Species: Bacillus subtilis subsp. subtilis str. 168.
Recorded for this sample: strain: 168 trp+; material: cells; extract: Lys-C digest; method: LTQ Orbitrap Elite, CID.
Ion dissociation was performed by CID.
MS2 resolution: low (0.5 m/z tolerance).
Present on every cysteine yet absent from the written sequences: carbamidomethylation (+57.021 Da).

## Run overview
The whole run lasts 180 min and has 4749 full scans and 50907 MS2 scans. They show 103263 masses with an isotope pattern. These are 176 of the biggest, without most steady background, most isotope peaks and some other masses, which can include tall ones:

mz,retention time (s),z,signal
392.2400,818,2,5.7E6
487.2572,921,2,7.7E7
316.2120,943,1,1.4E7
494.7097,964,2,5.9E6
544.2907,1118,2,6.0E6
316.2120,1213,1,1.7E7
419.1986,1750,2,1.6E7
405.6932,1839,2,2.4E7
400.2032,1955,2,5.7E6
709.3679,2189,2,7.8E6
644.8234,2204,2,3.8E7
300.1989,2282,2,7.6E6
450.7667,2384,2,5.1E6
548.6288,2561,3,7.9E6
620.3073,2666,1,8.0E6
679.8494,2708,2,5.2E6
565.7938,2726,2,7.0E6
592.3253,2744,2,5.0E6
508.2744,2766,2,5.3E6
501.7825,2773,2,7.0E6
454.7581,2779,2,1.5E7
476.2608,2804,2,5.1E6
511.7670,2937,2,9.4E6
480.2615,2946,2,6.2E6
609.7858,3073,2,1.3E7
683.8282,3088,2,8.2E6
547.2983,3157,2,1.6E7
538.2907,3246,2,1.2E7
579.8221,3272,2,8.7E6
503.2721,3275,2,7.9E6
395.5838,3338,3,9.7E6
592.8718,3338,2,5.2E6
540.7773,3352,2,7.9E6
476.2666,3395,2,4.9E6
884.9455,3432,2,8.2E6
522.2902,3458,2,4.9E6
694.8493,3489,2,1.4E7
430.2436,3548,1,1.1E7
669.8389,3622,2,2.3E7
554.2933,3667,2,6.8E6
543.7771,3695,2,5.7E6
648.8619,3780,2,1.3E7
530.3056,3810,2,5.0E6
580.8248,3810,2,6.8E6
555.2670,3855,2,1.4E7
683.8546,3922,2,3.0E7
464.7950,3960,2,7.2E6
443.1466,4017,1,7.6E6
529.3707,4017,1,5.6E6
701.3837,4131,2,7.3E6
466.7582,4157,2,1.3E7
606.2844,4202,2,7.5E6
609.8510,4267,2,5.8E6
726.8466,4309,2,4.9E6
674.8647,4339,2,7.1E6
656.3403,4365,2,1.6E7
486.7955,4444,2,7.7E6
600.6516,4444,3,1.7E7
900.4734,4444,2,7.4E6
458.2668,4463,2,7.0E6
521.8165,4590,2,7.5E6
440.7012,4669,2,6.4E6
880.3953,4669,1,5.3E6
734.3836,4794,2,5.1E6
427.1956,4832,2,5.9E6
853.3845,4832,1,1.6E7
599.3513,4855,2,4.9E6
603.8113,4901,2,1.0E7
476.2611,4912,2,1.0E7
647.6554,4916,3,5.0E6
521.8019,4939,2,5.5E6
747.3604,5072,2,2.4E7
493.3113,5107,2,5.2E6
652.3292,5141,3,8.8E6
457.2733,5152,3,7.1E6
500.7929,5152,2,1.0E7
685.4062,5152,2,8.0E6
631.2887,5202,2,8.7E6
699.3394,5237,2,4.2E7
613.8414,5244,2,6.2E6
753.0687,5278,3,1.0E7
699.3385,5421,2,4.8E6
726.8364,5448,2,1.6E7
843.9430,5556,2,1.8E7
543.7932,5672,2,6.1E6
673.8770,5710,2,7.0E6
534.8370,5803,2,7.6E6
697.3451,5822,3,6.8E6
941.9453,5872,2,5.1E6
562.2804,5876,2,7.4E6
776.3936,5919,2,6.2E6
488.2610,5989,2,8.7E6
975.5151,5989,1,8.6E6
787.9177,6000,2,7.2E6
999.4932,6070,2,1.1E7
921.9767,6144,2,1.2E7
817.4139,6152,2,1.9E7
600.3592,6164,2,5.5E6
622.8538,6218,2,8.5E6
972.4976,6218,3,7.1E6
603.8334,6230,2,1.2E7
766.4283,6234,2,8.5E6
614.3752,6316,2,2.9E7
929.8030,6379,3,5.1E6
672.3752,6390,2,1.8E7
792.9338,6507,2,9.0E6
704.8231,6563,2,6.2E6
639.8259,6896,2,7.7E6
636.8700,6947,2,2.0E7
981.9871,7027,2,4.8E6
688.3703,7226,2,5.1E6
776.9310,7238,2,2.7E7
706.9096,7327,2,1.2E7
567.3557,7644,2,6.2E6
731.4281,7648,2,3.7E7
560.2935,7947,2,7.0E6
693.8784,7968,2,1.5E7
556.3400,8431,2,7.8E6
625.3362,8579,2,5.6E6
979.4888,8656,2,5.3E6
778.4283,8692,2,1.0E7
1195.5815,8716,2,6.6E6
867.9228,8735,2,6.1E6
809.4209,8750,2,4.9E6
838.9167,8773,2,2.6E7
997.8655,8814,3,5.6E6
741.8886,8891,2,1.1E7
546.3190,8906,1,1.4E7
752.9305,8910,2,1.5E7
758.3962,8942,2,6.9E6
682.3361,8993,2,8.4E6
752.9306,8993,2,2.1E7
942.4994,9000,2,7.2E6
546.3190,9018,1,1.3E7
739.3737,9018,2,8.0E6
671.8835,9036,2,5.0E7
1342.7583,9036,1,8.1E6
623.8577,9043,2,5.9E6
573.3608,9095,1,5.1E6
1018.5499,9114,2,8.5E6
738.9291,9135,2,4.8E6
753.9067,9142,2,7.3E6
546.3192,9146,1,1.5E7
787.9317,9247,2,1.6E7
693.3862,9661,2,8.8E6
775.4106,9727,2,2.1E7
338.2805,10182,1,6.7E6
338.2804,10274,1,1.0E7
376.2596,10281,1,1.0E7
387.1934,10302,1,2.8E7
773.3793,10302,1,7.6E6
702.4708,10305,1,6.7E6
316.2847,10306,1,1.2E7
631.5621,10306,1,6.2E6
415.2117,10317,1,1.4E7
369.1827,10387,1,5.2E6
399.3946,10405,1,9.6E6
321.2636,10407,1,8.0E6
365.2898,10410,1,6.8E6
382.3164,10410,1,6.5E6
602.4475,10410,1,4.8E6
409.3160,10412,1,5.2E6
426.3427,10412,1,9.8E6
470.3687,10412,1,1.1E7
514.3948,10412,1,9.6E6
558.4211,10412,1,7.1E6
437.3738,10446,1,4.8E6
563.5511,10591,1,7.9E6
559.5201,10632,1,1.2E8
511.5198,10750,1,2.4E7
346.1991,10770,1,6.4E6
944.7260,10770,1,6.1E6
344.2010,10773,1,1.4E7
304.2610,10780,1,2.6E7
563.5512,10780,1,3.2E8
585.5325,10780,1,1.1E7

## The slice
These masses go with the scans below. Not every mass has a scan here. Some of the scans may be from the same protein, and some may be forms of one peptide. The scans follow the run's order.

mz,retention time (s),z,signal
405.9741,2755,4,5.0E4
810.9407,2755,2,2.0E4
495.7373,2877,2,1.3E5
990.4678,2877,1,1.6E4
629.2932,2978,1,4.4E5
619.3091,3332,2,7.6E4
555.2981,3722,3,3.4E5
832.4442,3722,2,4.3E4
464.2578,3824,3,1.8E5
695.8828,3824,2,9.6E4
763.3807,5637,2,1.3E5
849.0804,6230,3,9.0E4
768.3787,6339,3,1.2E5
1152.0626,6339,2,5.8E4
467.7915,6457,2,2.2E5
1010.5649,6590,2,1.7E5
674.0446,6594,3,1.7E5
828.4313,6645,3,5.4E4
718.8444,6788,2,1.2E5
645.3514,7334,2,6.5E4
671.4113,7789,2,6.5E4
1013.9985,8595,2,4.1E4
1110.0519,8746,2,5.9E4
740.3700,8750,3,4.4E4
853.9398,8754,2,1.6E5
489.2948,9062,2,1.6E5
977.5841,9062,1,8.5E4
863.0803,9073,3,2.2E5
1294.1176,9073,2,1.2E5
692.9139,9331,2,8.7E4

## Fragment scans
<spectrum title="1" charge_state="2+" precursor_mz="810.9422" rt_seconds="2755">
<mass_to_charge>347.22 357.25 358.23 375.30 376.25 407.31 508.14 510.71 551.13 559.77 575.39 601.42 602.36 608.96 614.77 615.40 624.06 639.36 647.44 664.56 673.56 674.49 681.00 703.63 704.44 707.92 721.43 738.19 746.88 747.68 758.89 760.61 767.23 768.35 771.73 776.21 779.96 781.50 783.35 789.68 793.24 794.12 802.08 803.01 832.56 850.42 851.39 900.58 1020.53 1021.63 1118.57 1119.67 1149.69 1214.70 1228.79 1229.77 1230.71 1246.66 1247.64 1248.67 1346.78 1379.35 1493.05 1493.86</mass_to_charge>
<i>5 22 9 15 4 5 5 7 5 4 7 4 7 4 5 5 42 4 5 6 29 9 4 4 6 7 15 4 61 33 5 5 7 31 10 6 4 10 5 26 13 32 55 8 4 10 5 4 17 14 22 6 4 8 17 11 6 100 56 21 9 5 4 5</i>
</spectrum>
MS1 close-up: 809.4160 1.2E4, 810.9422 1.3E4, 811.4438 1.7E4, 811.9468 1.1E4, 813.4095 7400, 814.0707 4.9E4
Proposed peptides: {"KFVPEGIEGRTPYK": "99%"}
Assignments:
347.22: a3
357.25: b3-H2O
375.30: b3
376.25: b3 iso1
407.31: y3
510.71: y9++
575.39: y10++
601.42: b5
624.06: y11++
673.56: y12++
704.44: y6-NH3
721.43: y6
746.88: y13++
802.08: precursor-H2O++
832.56: y7-H2O
850.42: y7
851.39: y7 iso1
900.58: b8
1020.53: y9
1021.63: y9 iso1
1149.69: y10
1214.70: b11
1246.66: y11
1247.64: y11 iso1

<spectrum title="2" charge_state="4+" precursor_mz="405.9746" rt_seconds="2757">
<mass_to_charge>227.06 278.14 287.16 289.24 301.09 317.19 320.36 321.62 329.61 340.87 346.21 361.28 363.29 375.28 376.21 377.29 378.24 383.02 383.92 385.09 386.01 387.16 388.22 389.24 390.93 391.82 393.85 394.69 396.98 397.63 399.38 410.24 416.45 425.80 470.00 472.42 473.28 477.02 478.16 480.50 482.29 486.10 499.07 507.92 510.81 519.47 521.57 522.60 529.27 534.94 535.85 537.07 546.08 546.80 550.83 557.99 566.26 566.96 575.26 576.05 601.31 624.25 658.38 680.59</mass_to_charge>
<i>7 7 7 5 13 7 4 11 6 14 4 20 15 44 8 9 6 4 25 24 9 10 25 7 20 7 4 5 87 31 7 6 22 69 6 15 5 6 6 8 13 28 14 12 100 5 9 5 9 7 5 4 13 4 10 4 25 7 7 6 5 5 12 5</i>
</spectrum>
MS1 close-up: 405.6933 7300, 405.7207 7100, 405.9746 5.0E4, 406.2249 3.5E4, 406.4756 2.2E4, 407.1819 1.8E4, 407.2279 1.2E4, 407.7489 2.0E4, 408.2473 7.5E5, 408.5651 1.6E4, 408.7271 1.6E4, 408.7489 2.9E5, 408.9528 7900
The same neutral mass as scan 1, in a different charge state and at about the same time. The peaks in common include scan 1's b3, b5 and y9++.
Proposed peptides: {"KFVPEGIEGRTPYK": "99%"}
Assignments:
361.28: y6++
375.28: b3
376.21: b3 iso1
377.29: b7-H2O++
425.80: y7++
472.42: b4
473.28: b4 iso1
482.29: y8++
510.81: y9++
601.31: b5
658.38: b6

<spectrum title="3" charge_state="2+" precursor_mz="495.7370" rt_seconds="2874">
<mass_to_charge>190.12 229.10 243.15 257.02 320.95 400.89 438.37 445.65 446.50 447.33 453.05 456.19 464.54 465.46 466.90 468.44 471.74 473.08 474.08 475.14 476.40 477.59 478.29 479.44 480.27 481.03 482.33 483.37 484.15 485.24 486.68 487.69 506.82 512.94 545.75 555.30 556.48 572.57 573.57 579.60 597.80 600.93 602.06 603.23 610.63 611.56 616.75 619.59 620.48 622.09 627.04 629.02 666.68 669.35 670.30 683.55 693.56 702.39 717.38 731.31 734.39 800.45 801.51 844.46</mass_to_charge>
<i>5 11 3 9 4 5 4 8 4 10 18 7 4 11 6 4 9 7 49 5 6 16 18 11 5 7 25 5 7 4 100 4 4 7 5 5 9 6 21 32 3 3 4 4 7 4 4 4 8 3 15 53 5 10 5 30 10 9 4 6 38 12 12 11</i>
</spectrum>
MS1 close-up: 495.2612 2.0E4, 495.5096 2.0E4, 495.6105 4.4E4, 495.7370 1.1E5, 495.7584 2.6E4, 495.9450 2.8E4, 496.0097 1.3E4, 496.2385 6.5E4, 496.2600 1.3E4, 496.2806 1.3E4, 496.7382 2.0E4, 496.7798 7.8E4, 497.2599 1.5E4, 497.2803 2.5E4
Proposed peptides: {"[+43.0058]-GGVNDNMIK": "85%"}
Assignments:
229.10: a3
243.15: y2-NH3
257.02: b3
486.68: precursor-H2O++
620.48: y5
717.38: y6-NH3
731.31: b7
734.39: y6
844.46: b8

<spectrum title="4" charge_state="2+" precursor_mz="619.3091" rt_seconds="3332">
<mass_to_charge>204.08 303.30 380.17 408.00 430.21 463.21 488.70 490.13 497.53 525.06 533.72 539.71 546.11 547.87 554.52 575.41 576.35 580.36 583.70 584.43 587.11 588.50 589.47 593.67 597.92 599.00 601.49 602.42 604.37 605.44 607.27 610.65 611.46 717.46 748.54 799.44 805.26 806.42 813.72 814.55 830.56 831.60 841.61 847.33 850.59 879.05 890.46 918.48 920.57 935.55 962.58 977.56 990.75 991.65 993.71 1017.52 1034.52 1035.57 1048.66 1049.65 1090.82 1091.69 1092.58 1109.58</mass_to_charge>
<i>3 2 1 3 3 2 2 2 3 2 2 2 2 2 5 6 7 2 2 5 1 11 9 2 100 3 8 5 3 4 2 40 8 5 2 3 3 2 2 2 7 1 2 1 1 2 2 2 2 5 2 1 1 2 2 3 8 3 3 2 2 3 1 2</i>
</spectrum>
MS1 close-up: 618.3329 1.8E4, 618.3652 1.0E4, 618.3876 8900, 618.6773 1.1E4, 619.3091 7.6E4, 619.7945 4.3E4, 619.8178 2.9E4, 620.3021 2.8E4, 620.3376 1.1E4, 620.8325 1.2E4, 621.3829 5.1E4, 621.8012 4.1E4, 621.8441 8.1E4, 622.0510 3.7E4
Proposed peptides: {"[+43.0058]-SNYLEREVGK": "85%"}
Assignments:
204.08: y2
303.30: y3
497.53: y8++
554.52: y9++
588.50: y5
610.65: precursor-H2O++
717.46: y6
830.56: y7
831.60: y7 iso1
935.55: b7
1017.52: b8-NH3
1034.52: b8
1035.57: b8 iso1
1091.69: b9
1092.58: b9 iso1

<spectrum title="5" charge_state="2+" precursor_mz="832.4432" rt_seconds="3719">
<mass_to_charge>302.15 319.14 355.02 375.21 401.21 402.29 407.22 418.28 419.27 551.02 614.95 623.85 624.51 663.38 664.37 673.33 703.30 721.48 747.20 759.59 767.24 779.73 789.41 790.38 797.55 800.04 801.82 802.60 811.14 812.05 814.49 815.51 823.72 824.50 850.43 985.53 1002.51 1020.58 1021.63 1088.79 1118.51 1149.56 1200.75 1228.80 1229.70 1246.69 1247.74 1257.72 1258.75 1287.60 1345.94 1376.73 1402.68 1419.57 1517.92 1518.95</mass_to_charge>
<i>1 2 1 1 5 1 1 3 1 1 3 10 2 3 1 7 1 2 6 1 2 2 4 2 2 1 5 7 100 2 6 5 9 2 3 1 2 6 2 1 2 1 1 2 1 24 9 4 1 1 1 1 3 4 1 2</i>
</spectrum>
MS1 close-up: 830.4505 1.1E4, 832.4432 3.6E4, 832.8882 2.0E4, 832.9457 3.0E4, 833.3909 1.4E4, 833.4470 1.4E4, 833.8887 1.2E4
Against scan 1, this peptide measures about 43.00 Da heavier. Recurring here: scan 1's y3, y6, y7, y9, y11, y11++ and y13++. Moved by the same mass: scan 1's b3 to 418.28, b11 to 1257.72.
Proposed peptides: {"[+43.0058]-KFVPEGIEGRTPYK": "85%"}
Assignments:
401.21: b3-NH3
402.29: b3-NH3 iso1
407.22: y3
418.28: b3
614.95: y11-H2O++
623.85: y11++
721.48: y6
747.20: y13++
814.49: b7
823.72: precursor-H2O++
850.43: y7
1020.58: y9
1021.63: y9 iso1
1228.80: y11-H2O
1246.69: y11
1247.74: y11 iso1
1257.72: b11
1258.75: b11 iso1

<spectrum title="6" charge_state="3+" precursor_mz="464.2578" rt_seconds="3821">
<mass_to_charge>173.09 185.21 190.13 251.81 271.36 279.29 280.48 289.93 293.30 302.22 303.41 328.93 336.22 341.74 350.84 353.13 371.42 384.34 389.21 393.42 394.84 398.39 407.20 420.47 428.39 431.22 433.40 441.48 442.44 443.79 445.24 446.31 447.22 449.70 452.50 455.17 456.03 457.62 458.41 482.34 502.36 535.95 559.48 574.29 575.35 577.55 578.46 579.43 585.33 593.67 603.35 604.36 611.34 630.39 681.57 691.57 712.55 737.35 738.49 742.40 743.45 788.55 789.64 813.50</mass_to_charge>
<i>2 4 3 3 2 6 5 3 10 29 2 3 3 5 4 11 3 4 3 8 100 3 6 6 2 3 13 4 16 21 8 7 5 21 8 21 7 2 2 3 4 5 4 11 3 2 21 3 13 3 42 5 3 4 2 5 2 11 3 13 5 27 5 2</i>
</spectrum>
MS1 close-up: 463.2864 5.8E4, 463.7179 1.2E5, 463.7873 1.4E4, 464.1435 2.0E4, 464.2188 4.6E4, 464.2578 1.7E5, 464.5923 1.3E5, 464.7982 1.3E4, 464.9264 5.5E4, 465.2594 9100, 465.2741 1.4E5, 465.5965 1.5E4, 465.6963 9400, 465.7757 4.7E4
Proposed peptides: {"[+43.0058]-AHHLTPIFQVGK": "85%"}
Assignments:
302.22: b5++
389.21: b3
394.84: y7++
431.22: y4
502.36: b4
578.46: y5
579.43: y5 iso1
585.33: b5-H2O or b10-H2O++
603.35: b5
604.36: b5 iso1
691.57: y6
788.55: y7
789.64: y7 iso1
813.50: b7

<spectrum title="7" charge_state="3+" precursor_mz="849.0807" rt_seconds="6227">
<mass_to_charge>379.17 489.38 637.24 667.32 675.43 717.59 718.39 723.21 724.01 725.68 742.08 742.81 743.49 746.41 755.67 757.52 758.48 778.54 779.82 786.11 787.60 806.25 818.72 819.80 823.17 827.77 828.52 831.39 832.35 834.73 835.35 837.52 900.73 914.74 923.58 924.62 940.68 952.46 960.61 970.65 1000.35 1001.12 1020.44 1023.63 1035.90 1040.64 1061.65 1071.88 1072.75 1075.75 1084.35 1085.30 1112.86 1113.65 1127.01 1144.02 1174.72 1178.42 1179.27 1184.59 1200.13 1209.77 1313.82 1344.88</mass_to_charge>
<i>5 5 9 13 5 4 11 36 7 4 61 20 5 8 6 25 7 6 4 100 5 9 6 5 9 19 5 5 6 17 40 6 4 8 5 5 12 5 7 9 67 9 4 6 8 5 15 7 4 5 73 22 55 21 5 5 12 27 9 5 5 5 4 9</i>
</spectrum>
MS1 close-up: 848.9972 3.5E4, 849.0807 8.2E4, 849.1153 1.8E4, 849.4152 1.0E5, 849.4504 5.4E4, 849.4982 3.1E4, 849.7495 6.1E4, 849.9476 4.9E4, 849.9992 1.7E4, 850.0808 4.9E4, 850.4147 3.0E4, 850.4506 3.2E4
Proposed peptides: {"[+43.0058]-FMGPAPMSQVRLFNAHPTGAMNK": "35%"}
Assignments:
379.17: b3
667.32: y18+++
718.39: y7
723.21: y20+++
742.08: y21+++
778.54: y14++
786.11: y22+++
914.74: b16++
1000.35: y18++
1040.64: y10
1084.35: y20++
1112.86: y21++
1178.42: y22++
1200.13: b22++

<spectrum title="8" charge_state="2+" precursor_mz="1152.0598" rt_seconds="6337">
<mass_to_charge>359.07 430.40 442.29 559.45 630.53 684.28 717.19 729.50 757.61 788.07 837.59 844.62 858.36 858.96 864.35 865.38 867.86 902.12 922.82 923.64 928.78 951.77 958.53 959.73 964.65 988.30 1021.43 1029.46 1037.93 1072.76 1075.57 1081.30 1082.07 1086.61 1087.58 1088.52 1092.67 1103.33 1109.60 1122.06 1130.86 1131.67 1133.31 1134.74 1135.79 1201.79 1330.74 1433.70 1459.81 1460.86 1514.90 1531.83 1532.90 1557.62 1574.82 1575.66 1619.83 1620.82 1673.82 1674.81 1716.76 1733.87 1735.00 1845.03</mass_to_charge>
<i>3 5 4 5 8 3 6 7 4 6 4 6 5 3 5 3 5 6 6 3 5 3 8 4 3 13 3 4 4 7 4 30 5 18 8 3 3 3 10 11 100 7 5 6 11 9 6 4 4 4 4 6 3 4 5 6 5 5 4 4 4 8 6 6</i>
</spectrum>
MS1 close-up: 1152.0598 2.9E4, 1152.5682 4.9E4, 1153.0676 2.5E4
Proposed peptides: {"[+43.0058]-VSVLQNCEEDKNDVAEALVK": "85%"}
Assignments:
430.40: y4
442.29: b4
559.45: y5
630.53: y6
684.28: b6
729.50: y7
958.53: y9
959.73: y9 iso1
988.30: y17++
1081.30: y19++
1086.61: y10
1087.58: y10 iso1
1201.79: y11
1330.74: y12
1557.62: b13-NH3
1574.82: b13
1619.83: y14
1620.82: y14 iso1
1673.82: b14
1674.81: b14 iso1
1733.87: y15
1735.00: y15 iso1
1845.03: y16-NH3

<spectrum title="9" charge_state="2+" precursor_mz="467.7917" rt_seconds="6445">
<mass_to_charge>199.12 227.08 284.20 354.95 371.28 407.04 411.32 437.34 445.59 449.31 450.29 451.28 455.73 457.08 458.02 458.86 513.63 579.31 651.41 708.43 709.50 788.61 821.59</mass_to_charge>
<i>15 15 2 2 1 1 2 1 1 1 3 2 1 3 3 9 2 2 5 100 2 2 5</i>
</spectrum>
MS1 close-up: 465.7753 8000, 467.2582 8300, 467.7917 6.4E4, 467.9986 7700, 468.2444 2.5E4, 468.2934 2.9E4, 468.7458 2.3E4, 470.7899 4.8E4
Proposed peptides: {"LLGPFFLK": "99%"}
Assignments:
199.12: a2
227.08: b2
411.32: y7++
458.86: precursor-H2O++
651.41: y5
708.43: y6
709.50: y6 iso1
821.59: y7

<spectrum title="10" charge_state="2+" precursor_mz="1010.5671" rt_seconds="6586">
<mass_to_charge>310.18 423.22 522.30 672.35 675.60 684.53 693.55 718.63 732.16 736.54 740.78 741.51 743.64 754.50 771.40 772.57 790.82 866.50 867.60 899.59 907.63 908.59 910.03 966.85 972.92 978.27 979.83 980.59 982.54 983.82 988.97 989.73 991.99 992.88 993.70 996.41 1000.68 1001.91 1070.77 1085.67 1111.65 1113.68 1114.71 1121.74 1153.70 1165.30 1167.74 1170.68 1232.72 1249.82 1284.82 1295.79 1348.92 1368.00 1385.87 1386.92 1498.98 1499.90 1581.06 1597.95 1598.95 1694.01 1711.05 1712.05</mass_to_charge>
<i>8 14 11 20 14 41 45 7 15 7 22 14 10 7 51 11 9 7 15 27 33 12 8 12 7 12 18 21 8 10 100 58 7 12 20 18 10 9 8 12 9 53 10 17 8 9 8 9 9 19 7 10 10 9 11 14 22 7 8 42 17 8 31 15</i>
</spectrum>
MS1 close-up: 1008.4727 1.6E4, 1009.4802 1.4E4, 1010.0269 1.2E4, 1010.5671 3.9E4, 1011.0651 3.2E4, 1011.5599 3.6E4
Proposed peptides: {"[+43.0058]-GSRSQLVQTIGNTIVLYK": "85%"}
Assignments:
310.18: y2
423.22: y3
522.30: y4
672.35: b6
684.53: b13-H2O++
693.55: b13++
718.63: y6-H2O
736.54: y6
754.50: b7-NH3
771.40: b7
772.57: b7 iso1
899.59: b8
907.63: y8
908.59: y8 iso1
982.54: b9-H2O
1000.68: b9
1085.67: a10
1113.68: b10
1114.71: b10 iso1
1121.74: y10
1153.70: b11-NH3
1170.68: b11
1232.72: y11-NH3
1249.82: y11
1284.82: b12
1348.92: y12
1385.87: b13
1498.98: b14
1499.90: b14 iso1
1581.06: b15-NH3
1597.95: b15
1598.95: b15 iso1
1694.01: b16-NH3
1711.05: b16
1712.05: b16 iso1

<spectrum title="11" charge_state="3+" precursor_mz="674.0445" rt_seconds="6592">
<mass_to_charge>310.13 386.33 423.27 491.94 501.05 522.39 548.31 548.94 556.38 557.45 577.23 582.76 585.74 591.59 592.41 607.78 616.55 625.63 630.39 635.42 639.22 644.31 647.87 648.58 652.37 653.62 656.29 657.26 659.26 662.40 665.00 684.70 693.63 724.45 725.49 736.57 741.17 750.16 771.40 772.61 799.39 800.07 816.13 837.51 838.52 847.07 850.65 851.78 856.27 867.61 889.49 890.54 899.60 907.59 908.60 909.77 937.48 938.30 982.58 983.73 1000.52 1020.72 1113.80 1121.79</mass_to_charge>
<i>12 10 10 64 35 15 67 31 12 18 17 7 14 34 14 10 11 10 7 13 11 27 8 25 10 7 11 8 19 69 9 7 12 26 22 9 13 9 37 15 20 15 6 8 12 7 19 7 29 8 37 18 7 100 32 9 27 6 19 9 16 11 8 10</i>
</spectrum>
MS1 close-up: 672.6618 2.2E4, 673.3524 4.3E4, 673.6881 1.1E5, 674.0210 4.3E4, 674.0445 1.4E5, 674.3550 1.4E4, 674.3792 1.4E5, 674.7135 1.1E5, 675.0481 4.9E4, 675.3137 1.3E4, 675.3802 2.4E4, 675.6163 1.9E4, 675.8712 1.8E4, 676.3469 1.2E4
The same neutral mass as scan 10, in a different charge state and at about the same time. Recurring here: that scan's b10, b13++, y2, y3, y4, y6, y8 and y10.
Proposed peptides: {"[+43.0058]-GSRSQLVQTIGNTIVLYK": "70%"}
Assignments:
310.13: y2
386.33: b7++
423.27: y3
491.94: b9-H2O++
501.05: b9++
522.39: y4
548.31: b10-H2O++
557.45: b10++
585.74: b11++
625.63: y11++
635.42: y5
693.63: b13++
736.57: y6
750.16: b14++
771.40: b7
799.39: b15++
847.07: b16-H2O++
850.65: y7
851.78: y7 iso1
856.27: b16++
899.60: b8
907.59: y8
908.60: y8 iso1
937.48: b17++
982.58: b9-H2O
983.73: b9-H2O iso1
1000.52: b9
1020.72: y9
1113.80: b10
1121.79: y10

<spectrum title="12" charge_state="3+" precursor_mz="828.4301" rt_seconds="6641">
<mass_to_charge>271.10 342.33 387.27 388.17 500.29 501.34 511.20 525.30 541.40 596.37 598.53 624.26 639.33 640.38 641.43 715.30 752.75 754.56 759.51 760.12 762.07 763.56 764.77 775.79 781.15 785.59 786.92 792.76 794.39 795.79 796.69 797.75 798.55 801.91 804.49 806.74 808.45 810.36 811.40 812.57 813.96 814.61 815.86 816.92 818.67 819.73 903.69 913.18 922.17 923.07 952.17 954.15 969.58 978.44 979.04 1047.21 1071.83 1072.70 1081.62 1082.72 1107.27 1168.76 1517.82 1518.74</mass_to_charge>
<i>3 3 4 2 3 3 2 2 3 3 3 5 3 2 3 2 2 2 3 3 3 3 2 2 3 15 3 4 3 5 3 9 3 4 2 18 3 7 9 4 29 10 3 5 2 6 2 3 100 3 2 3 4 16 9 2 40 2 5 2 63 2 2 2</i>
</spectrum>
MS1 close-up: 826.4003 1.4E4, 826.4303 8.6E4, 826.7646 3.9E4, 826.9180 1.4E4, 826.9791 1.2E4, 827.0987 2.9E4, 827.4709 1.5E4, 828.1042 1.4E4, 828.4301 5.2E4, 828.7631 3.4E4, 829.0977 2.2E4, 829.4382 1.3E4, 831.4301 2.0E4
Proposed peptides: {"[+43.0058]-VKAWIPIDGTYDLGPGPRMPEK": "60%", "VK[+43.0058]AWIPIDGTYDLGPGPRMPEK": "20%"}
Assignments (top candidate):
271.10: b2
342.33: b3
511.20: b4-NH3
541.40: y10++
641.43: b5
759.51: y14++
786.92: b14++
814.61: y7
816.92: y15++
922.17: y17++
978.44: y18++
1071.83: y19++
1081.62: y10
1082.72: y10 iso1
1107.27: y20++
1517.82: y14
1518.74: y14 iso1

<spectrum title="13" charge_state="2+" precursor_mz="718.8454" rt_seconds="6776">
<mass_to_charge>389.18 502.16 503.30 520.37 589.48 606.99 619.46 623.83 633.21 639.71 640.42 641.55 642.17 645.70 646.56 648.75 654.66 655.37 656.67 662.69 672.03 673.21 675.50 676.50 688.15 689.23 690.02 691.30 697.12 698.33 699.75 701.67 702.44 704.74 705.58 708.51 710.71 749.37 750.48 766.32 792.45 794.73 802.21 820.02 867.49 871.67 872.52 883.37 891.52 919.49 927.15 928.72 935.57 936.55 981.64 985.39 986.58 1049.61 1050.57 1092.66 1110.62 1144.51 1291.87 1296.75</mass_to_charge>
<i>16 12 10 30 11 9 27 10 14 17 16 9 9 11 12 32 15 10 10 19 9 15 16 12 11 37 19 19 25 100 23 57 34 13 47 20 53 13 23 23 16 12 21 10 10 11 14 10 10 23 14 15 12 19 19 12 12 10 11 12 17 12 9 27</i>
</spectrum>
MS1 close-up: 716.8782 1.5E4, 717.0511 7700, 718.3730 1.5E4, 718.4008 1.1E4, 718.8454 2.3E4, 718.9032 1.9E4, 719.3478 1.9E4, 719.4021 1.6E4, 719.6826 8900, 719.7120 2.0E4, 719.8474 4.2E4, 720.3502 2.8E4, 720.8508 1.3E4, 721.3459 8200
Proposed peptides: {"[+43.0058]-ESELWNQNVFK": "30%"}
Assignments:
389.18: b3
502.16: b4
589.48: y9++
688.15: b5
710.71: precursor-NH3++
749.37: y6
802.21: b6
935.57: y7

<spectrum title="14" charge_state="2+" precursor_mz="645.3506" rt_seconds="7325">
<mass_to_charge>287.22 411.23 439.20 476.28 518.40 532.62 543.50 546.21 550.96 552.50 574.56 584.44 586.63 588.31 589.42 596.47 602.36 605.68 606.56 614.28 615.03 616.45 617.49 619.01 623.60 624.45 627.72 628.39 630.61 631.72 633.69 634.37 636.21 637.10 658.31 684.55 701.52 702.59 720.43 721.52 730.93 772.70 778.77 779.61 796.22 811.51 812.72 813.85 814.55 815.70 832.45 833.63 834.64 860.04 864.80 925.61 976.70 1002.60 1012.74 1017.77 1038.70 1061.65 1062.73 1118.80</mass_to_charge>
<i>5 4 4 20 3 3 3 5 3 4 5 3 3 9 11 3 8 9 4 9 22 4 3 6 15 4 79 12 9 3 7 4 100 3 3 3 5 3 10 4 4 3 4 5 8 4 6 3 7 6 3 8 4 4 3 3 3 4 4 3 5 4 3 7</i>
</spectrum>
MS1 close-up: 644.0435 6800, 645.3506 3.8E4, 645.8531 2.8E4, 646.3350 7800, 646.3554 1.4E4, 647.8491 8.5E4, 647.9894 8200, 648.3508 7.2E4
Proposed peptides: {"[+43.0058]-QTSDLLLSLEK": "90%"}
Assignments:
476.28: y4
588.31: b5
589.42: y5
636.21: precursor-H2O++
701.52: b6
814.55: b7
1017.77: y9
1118.80: y10

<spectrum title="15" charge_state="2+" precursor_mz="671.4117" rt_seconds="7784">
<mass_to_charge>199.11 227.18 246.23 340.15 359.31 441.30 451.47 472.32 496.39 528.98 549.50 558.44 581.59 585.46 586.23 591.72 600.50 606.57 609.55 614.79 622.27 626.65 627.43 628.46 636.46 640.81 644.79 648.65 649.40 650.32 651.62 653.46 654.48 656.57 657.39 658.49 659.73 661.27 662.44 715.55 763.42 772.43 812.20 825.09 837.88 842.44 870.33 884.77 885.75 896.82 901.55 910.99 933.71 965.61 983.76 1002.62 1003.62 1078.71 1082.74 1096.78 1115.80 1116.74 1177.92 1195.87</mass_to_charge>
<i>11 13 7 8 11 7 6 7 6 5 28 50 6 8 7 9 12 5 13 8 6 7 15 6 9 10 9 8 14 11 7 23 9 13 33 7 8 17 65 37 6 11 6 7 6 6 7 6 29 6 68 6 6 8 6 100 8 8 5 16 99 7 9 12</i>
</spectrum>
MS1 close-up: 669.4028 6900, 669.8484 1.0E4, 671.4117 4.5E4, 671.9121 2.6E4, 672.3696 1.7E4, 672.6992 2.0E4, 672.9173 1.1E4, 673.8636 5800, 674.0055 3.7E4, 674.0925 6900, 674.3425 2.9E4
Proposed peptides: {"LILTWDQLIVK": "99%"}
Assignments:
199.11: a2
227.18: b2
246.23: y2
359.31: y3
441.30: b4
451.47: y7++
472.32: y4
549.50: y9-H2O++
558.44: y9++
600.50: y5
627.43: b5
628.46: b5 iso1
662.44: precursor-H2O++
715.55: y6
901.55: y7
965.61: b8-H2O
983.76: b8
1002.62: y8
1003.62: y8 iso1
1078.71: b9-H2O
1096.78: b9
1115.80: y9
1116.74: y9 iso1
1195.87: b10

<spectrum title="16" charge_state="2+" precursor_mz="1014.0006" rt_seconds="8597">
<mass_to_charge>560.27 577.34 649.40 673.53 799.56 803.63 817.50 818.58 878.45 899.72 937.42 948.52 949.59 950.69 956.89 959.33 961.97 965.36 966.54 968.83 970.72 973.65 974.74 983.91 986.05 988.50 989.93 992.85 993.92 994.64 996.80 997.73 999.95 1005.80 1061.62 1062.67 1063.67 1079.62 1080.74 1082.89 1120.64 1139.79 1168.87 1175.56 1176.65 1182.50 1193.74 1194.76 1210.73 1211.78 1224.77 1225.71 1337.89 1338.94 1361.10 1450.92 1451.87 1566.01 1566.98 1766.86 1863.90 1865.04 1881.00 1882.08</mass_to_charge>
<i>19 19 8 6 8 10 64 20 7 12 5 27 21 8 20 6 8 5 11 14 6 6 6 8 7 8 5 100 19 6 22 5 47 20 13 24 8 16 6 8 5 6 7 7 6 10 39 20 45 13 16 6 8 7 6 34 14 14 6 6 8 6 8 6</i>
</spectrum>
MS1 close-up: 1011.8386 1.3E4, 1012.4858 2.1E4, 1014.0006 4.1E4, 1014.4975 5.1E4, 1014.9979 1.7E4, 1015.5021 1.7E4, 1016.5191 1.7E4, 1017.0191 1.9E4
Proposed peptides: {"[+43.0058]-RFDDLLYLMPAAQTSDK": "85%"}
Assignments:
560.27: b4-NH3
577.34: b4
649.40: y6
673.53: b5-NH3
799.56: y8-H2O
803.63: b6
817.50: y8
818.58: y8 iso1
948.52: y9 or b7-H2O
966.54: b7
1061.62: y10
1062.67: b8-NH3
1063.67: b8-NH3 iso1
1079.62: b8
1080.74: b8 iso1
1193.74: b9-NH3
1194.76: b9-NH3 iso1
1210.73: b9
1211.78: b9 iso1
1224.77: y11
1225.71: y11 iso1
1337.89: y12
1338.94: y12 iso1
1450.92: y13
1451.87: y13 iso1
1566.01: y14
1566.98: y14 iso1
1863.90: b16-NH3
1865.04: b16-NH3 iso1
1881.00: b16
1882.08: b16 iso1

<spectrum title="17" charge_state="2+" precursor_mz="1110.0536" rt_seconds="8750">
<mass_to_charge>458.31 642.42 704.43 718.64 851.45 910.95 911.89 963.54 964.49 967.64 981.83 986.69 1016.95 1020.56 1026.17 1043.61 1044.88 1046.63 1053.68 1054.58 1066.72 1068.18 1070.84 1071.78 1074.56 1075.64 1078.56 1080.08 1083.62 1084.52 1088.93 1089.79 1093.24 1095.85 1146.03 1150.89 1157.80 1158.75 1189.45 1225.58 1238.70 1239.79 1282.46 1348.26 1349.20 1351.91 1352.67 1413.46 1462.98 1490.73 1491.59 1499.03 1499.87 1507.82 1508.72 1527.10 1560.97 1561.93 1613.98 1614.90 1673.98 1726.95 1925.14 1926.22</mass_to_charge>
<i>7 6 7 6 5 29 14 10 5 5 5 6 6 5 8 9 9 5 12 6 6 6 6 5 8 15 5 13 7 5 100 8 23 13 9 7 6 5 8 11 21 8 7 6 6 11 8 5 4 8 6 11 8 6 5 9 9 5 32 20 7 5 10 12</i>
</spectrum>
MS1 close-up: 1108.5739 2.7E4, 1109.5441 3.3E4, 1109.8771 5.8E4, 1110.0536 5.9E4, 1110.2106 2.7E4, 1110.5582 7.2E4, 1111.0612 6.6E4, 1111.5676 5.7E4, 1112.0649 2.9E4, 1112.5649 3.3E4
Proposed peptides: {"[+43.0058]-HNPTIDFLNASTFSELIEK": "90%"}
Assignments:
704.43: b6-NH3
718.64: y6
851.45: b7-NH3
981.83: b8
1053.68: y9
1054.58: y9 iso1
1078.56: b9-NH3
1095.85: b9
1238.70: y11
1239.79: y11 iso1
1351.91: y12
1499.03: y13
1499.87: y13 iso1
1560.97: a14
1613.98: y14
1614.90: y14 iso1
1726.95: y15
1925.14: y17
1926.22: y17 iso1

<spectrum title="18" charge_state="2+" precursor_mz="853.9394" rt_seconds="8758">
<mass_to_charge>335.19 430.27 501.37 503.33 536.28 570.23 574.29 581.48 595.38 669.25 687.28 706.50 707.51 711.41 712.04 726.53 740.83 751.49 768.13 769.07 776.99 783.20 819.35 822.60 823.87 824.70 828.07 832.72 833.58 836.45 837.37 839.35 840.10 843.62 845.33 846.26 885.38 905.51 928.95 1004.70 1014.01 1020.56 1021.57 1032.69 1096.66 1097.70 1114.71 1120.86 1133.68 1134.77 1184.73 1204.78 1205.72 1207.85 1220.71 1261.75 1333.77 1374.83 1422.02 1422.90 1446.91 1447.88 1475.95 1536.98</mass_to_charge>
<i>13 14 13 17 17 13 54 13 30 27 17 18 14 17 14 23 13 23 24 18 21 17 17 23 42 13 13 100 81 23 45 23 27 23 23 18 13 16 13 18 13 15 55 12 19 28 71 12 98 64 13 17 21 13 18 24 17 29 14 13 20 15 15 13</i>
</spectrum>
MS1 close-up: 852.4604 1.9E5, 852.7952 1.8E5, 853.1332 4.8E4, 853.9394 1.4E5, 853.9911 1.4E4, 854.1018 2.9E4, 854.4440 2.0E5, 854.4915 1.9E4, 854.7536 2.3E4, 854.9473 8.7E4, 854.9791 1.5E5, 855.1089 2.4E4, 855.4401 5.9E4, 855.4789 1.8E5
Proposed peptides: {"[+43.0058]-VIMWNDFRDIINK": "30%"}
Assignments:
669.25: b5-H2O
687.28: b5
726.53: y11++
783.20: y12++
905.51: y7
1020.56: y8
1220.71: b9
1333.77: b10
1446.91: b11
1447.88: b11 iso1

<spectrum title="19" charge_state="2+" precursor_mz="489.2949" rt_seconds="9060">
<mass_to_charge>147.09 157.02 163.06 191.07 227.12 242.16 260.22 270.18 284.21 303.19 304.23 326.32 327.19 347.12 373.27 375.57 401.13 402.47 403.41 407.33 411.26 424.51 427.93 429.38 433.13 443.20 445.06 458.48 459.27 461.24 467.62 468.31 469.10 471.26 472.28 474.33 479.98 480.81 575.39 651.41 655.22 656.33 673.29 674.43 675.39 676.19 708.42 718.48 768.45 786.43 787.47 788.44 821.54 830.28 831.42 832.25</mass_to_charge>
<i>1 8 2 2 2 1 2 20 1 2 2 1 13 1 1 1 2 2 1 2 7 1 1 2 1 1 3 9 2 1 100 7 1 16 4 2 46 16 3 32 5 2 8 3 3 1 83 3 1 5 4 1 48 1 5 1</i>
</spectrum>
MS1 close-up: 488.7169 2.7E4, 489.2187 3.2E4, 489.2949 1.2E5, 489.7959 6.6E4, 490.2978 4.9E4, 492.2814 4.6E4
Relative to scan 9, this peptide measures about 43.01 Da heavier. The peaks in common include that scan's y5, y6, y7 and y7++. Shifted by that mass: scan 9's b2 to 270.18.
Proposed peptides: {"[+43.0058]-LLGPFFLK": "90%"}
Assignments:
157.02: b1
260.22: y2
270.18: b2
327.19: b3
407.33: y3
411.26: y7++
479.98: precursor-H2O++
651.41: y5
708.42: y6
718.48: b6
821.54: y7
831.42: b7
832.25: b7 iso1

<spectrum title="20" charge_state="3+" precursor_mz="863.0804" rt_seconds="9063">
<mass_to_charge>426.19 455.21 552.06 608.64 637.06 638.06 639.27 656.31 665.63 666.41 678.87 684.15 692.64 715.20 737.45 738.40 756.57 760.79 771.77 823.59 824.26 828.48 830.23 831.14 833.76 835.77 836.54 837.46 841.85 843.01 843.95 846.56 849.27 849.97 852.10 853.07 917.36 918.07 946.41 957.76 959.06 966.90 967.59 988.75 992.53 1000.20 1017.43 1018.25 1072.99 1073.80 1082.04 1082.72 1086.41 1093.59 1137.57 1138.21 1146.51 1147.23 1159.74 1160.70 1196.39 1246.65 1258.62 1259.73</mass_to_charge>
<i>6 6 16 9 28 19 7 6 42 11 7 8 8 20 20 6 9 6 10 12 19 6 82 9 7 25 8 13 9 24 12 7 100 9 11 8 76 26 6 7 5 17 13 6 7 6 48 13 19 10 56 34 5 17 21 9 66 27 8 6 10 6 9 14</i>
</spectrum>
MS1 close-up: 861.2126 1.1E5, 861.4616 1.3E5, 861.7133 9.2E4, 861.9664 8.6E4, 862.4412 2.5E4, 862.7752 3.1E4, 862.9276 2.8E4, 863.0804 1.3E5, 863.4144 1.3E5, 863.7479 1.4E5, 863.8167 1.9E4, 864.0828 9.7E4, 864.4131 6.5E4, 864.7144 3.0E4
Proposed peptides: {"[+43.0058]-GPVEETVYQLVGGLRSGMGYCGSK": "85%"}
Assignments:
426.19: b4
637.06: y12++
656.31: b6
665.63: y13++
715.20: y14++
771.77: y15++
830.23: y23+++
835.77: y16++
917.36: y17++
946.41: y9
959.06: b18++
966.90: y18++
1017.43: y19++
1146.51: y21++
1159.74: b10
1160.70: b10 iso1
1258.62: b11

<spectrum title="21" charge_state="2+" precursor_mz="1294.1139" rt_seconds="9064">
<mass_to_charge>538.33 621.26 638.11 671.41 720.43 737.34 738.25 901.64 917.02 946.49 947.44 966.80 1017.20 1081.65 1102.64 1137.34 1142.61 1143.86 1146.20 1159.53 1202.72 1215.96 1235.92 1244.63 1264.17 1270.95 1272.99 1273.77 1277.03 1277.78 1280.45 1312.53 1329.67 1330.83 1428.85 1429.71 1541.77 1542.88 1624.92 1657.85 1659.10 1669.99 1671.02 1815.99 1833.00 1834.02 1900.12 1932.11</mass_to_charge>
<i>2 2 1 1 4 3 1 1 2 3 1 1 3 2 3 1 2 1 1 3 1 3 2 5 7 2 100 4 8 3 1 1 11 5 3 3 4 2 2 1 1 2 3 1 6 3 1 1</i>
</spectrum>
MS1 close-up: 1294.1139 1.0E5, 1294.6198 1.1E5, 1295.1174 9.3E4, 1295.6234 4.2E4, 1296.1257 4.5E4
Same neutral mass as scan 20, at another charge and at about the same time. Shared peaks include scan 20's b10, y9, y17++ and y19++.
Proposed peptides: {"[+43.0058]-GPVEETVYQLVGGLRSGMGYCGSK": "75%"}
Assignments:
671.41: y6
737.34: b7-H2O
738.25: b7-H2O iso1
917.02: y17++
946.49: y9
947.44: y9 iso1
1017.20: y19++
1081.65: y20++
1102.64: y10
1142.61: b10-NH3
1159.53: b10
1272.99: y12
1329.67: y13
1330.83: y13 iso1
1428.85: y14
1429.71: y14 iso1
1541.77: y15
1542.88: y15 iso1
1669.99: y16
1833.00: y17
1834.02: y17 iso1

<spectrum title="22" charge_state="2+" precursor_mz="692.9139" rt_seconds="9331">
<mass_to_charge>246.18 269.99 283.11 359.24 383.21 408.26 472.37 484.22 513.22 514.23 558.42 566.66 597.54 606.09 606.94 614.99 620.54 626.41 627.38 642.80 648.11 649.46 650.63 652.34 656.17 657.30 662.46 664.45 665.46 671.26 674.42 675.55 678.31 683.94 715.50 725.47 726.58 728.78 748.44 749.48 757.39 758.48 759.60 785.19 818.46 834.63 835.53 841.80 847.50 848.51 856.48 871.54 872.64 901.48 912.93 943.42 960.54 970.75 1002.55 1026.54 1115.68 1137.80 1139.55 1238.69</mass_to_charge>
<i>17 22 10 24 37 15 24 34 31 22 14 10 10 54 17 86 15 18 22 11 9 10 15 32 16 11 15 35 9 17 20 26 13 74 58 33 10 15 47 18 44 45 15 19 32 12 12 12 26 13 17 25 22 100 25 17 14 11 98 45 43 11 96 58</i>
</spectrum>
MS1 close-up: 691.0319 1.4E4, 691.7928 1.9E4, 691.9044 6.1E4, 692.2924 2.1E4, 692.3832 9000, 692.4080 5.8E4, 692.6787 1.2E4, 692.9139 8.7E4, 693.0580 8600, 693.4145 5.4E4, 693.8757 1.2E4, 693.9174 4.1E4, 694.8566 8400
Compared with scan 15, the neutral mass is about 43.00 Da heavier. Recurring here: that scan's y2, y3, y4, y6, y7, y8, y9 and y9++. Moved by the same mass: that scan's b4 to 484.22, b8 to 1026.54, b9 to 1139.55, b10 to 1238.69.
Proposed peptides: {"[+43.0058]-LILTWDQLIVK": "90%"}
Assignments:
246.18: y2
359.24: y3
383.21: b3
472.37: y4
484.22: b4
558.42: y9++
614.99: y10++
652.34: b5-H2O
683.94: precursor-H2O++
715.50: y6
901.48: y7
1002.55: y8
1026.54: b8
1115.68: y9
1139.55: b9
1238.69: b10

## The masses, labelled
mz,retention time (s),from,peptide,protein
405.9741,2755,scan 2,KFVPEGIEGRTPYK,guaB
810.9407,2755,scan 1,KFVPEGIEGRTPYK,guaB
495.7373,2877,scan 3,[+43.0058]-GGVNDNMIK,yqeI
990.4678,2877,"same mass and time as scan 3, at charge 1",[+43.0058]-GGVNDNMIK,yqeI
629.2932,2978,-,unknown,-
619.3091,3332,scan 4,[+43.0058]-SNYLEREVGK,ydiS
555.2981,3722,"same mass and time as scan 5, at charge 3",[+43.0058]-KFVPEGIEGRTPYK,guaB
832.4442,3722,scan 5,[+43.0058]-KFVPEGIEGRTPYK,guaB
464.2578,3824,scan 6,[+43.0058]-AHHLTPIFQVGK,yqeI
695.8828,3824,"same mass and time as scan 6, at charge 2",[+43.0058]-AHHLTPIFQVGK,yqeI
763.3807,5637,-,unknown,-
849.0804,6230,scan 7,[+43.0058]-FMGPAPMSQVRLFNAHPTGAMNK (only a guess),"sdhB, if the peptide is right"
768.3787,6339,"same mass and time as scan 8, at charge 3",[+43.0058]-VSVLQNCEEDKNDVAEALVK,yqeI
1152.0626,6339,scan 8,[+43.0058]-VSVLQNCEEDKNDVAEALVK,yqeI
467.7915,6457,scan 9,LLGPFFLK,ydiS
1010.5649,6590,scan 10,[+43.0058]-GSRSQLVQTIGNTIVLYK,yqeI
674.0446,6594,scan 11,[+43.0058]-GSRSQLVQTIGNTIVLYK (uncertain),"yqeI, if the peptide is right"
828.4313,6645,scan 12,[+43.0058]-VKAWIPIDGTYDLGPGPRMPEK (site uncertain),sdhB
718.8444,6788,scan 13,[+43.0058]-ESELWNQNVFK (only a guess),"ydiS, if the peptide is right"
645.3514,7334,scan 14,[+43.0058]-QTSDLLLSLEK,ydiS
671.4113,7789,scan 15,LILTWDQLIVK,fliT
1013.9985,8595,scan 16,[+43.0058]-RFDDLLYLMPAAQTSDK,minD
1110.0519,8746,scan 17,[+43.0058]-HNPTIDFLNASTFSELIEK,ydiS
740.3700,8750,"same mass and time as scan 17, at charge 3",[+43.0058]-HNPTIDFLNASTFSELIEK,ydiS
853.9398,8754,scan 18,[+43.0058]-VIMWNDFRDIINK (only a guess),"ydiS, if the peptide is right"
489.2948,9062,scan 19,[+43.0058]-LLGPFFLK,ydiS
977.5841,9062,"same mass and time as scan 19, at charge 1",[+43.0058]-LLGPFFLK,ydiS
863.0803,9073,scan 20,[+43.0058]-GPVEETVYQLVGGLRSGMGYCGSK,guaB
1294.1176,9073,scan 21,[+43.0058]-GPVEETVYQLVGGLRSGMGYCGSK (uncertain),"guaB, if the peptide is right"
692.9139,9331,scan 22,[+43.0058]-LILTWDQLIVK,fliT

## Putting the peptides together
- Scans 1, 2, 5 and 20: 2 peptides of Inosine-5'-monophosphate dehydrogenase (guaB, P21879). These scans cover residues 412-449 of its 488 residues. Scan 21 may belong here too.
- Scans 3, 6, 8 and 10: 4 peptides of Probable RNA-binding protein YqeI (yqeI, P54454). These scans cover residues 14-34 and 48-85 of its 96 residues. Scan 11 may belong here too.
- Scans 4, 9, 14, 17 and 19: 4 peptides of Type II restriction enzyme BsuMI component YdiS (ydiS, O34885). These scans cover residues 6-16, 45-54, 273-280 and 305-323 of its 343 residues. Scans 13 and 18 may belong here too.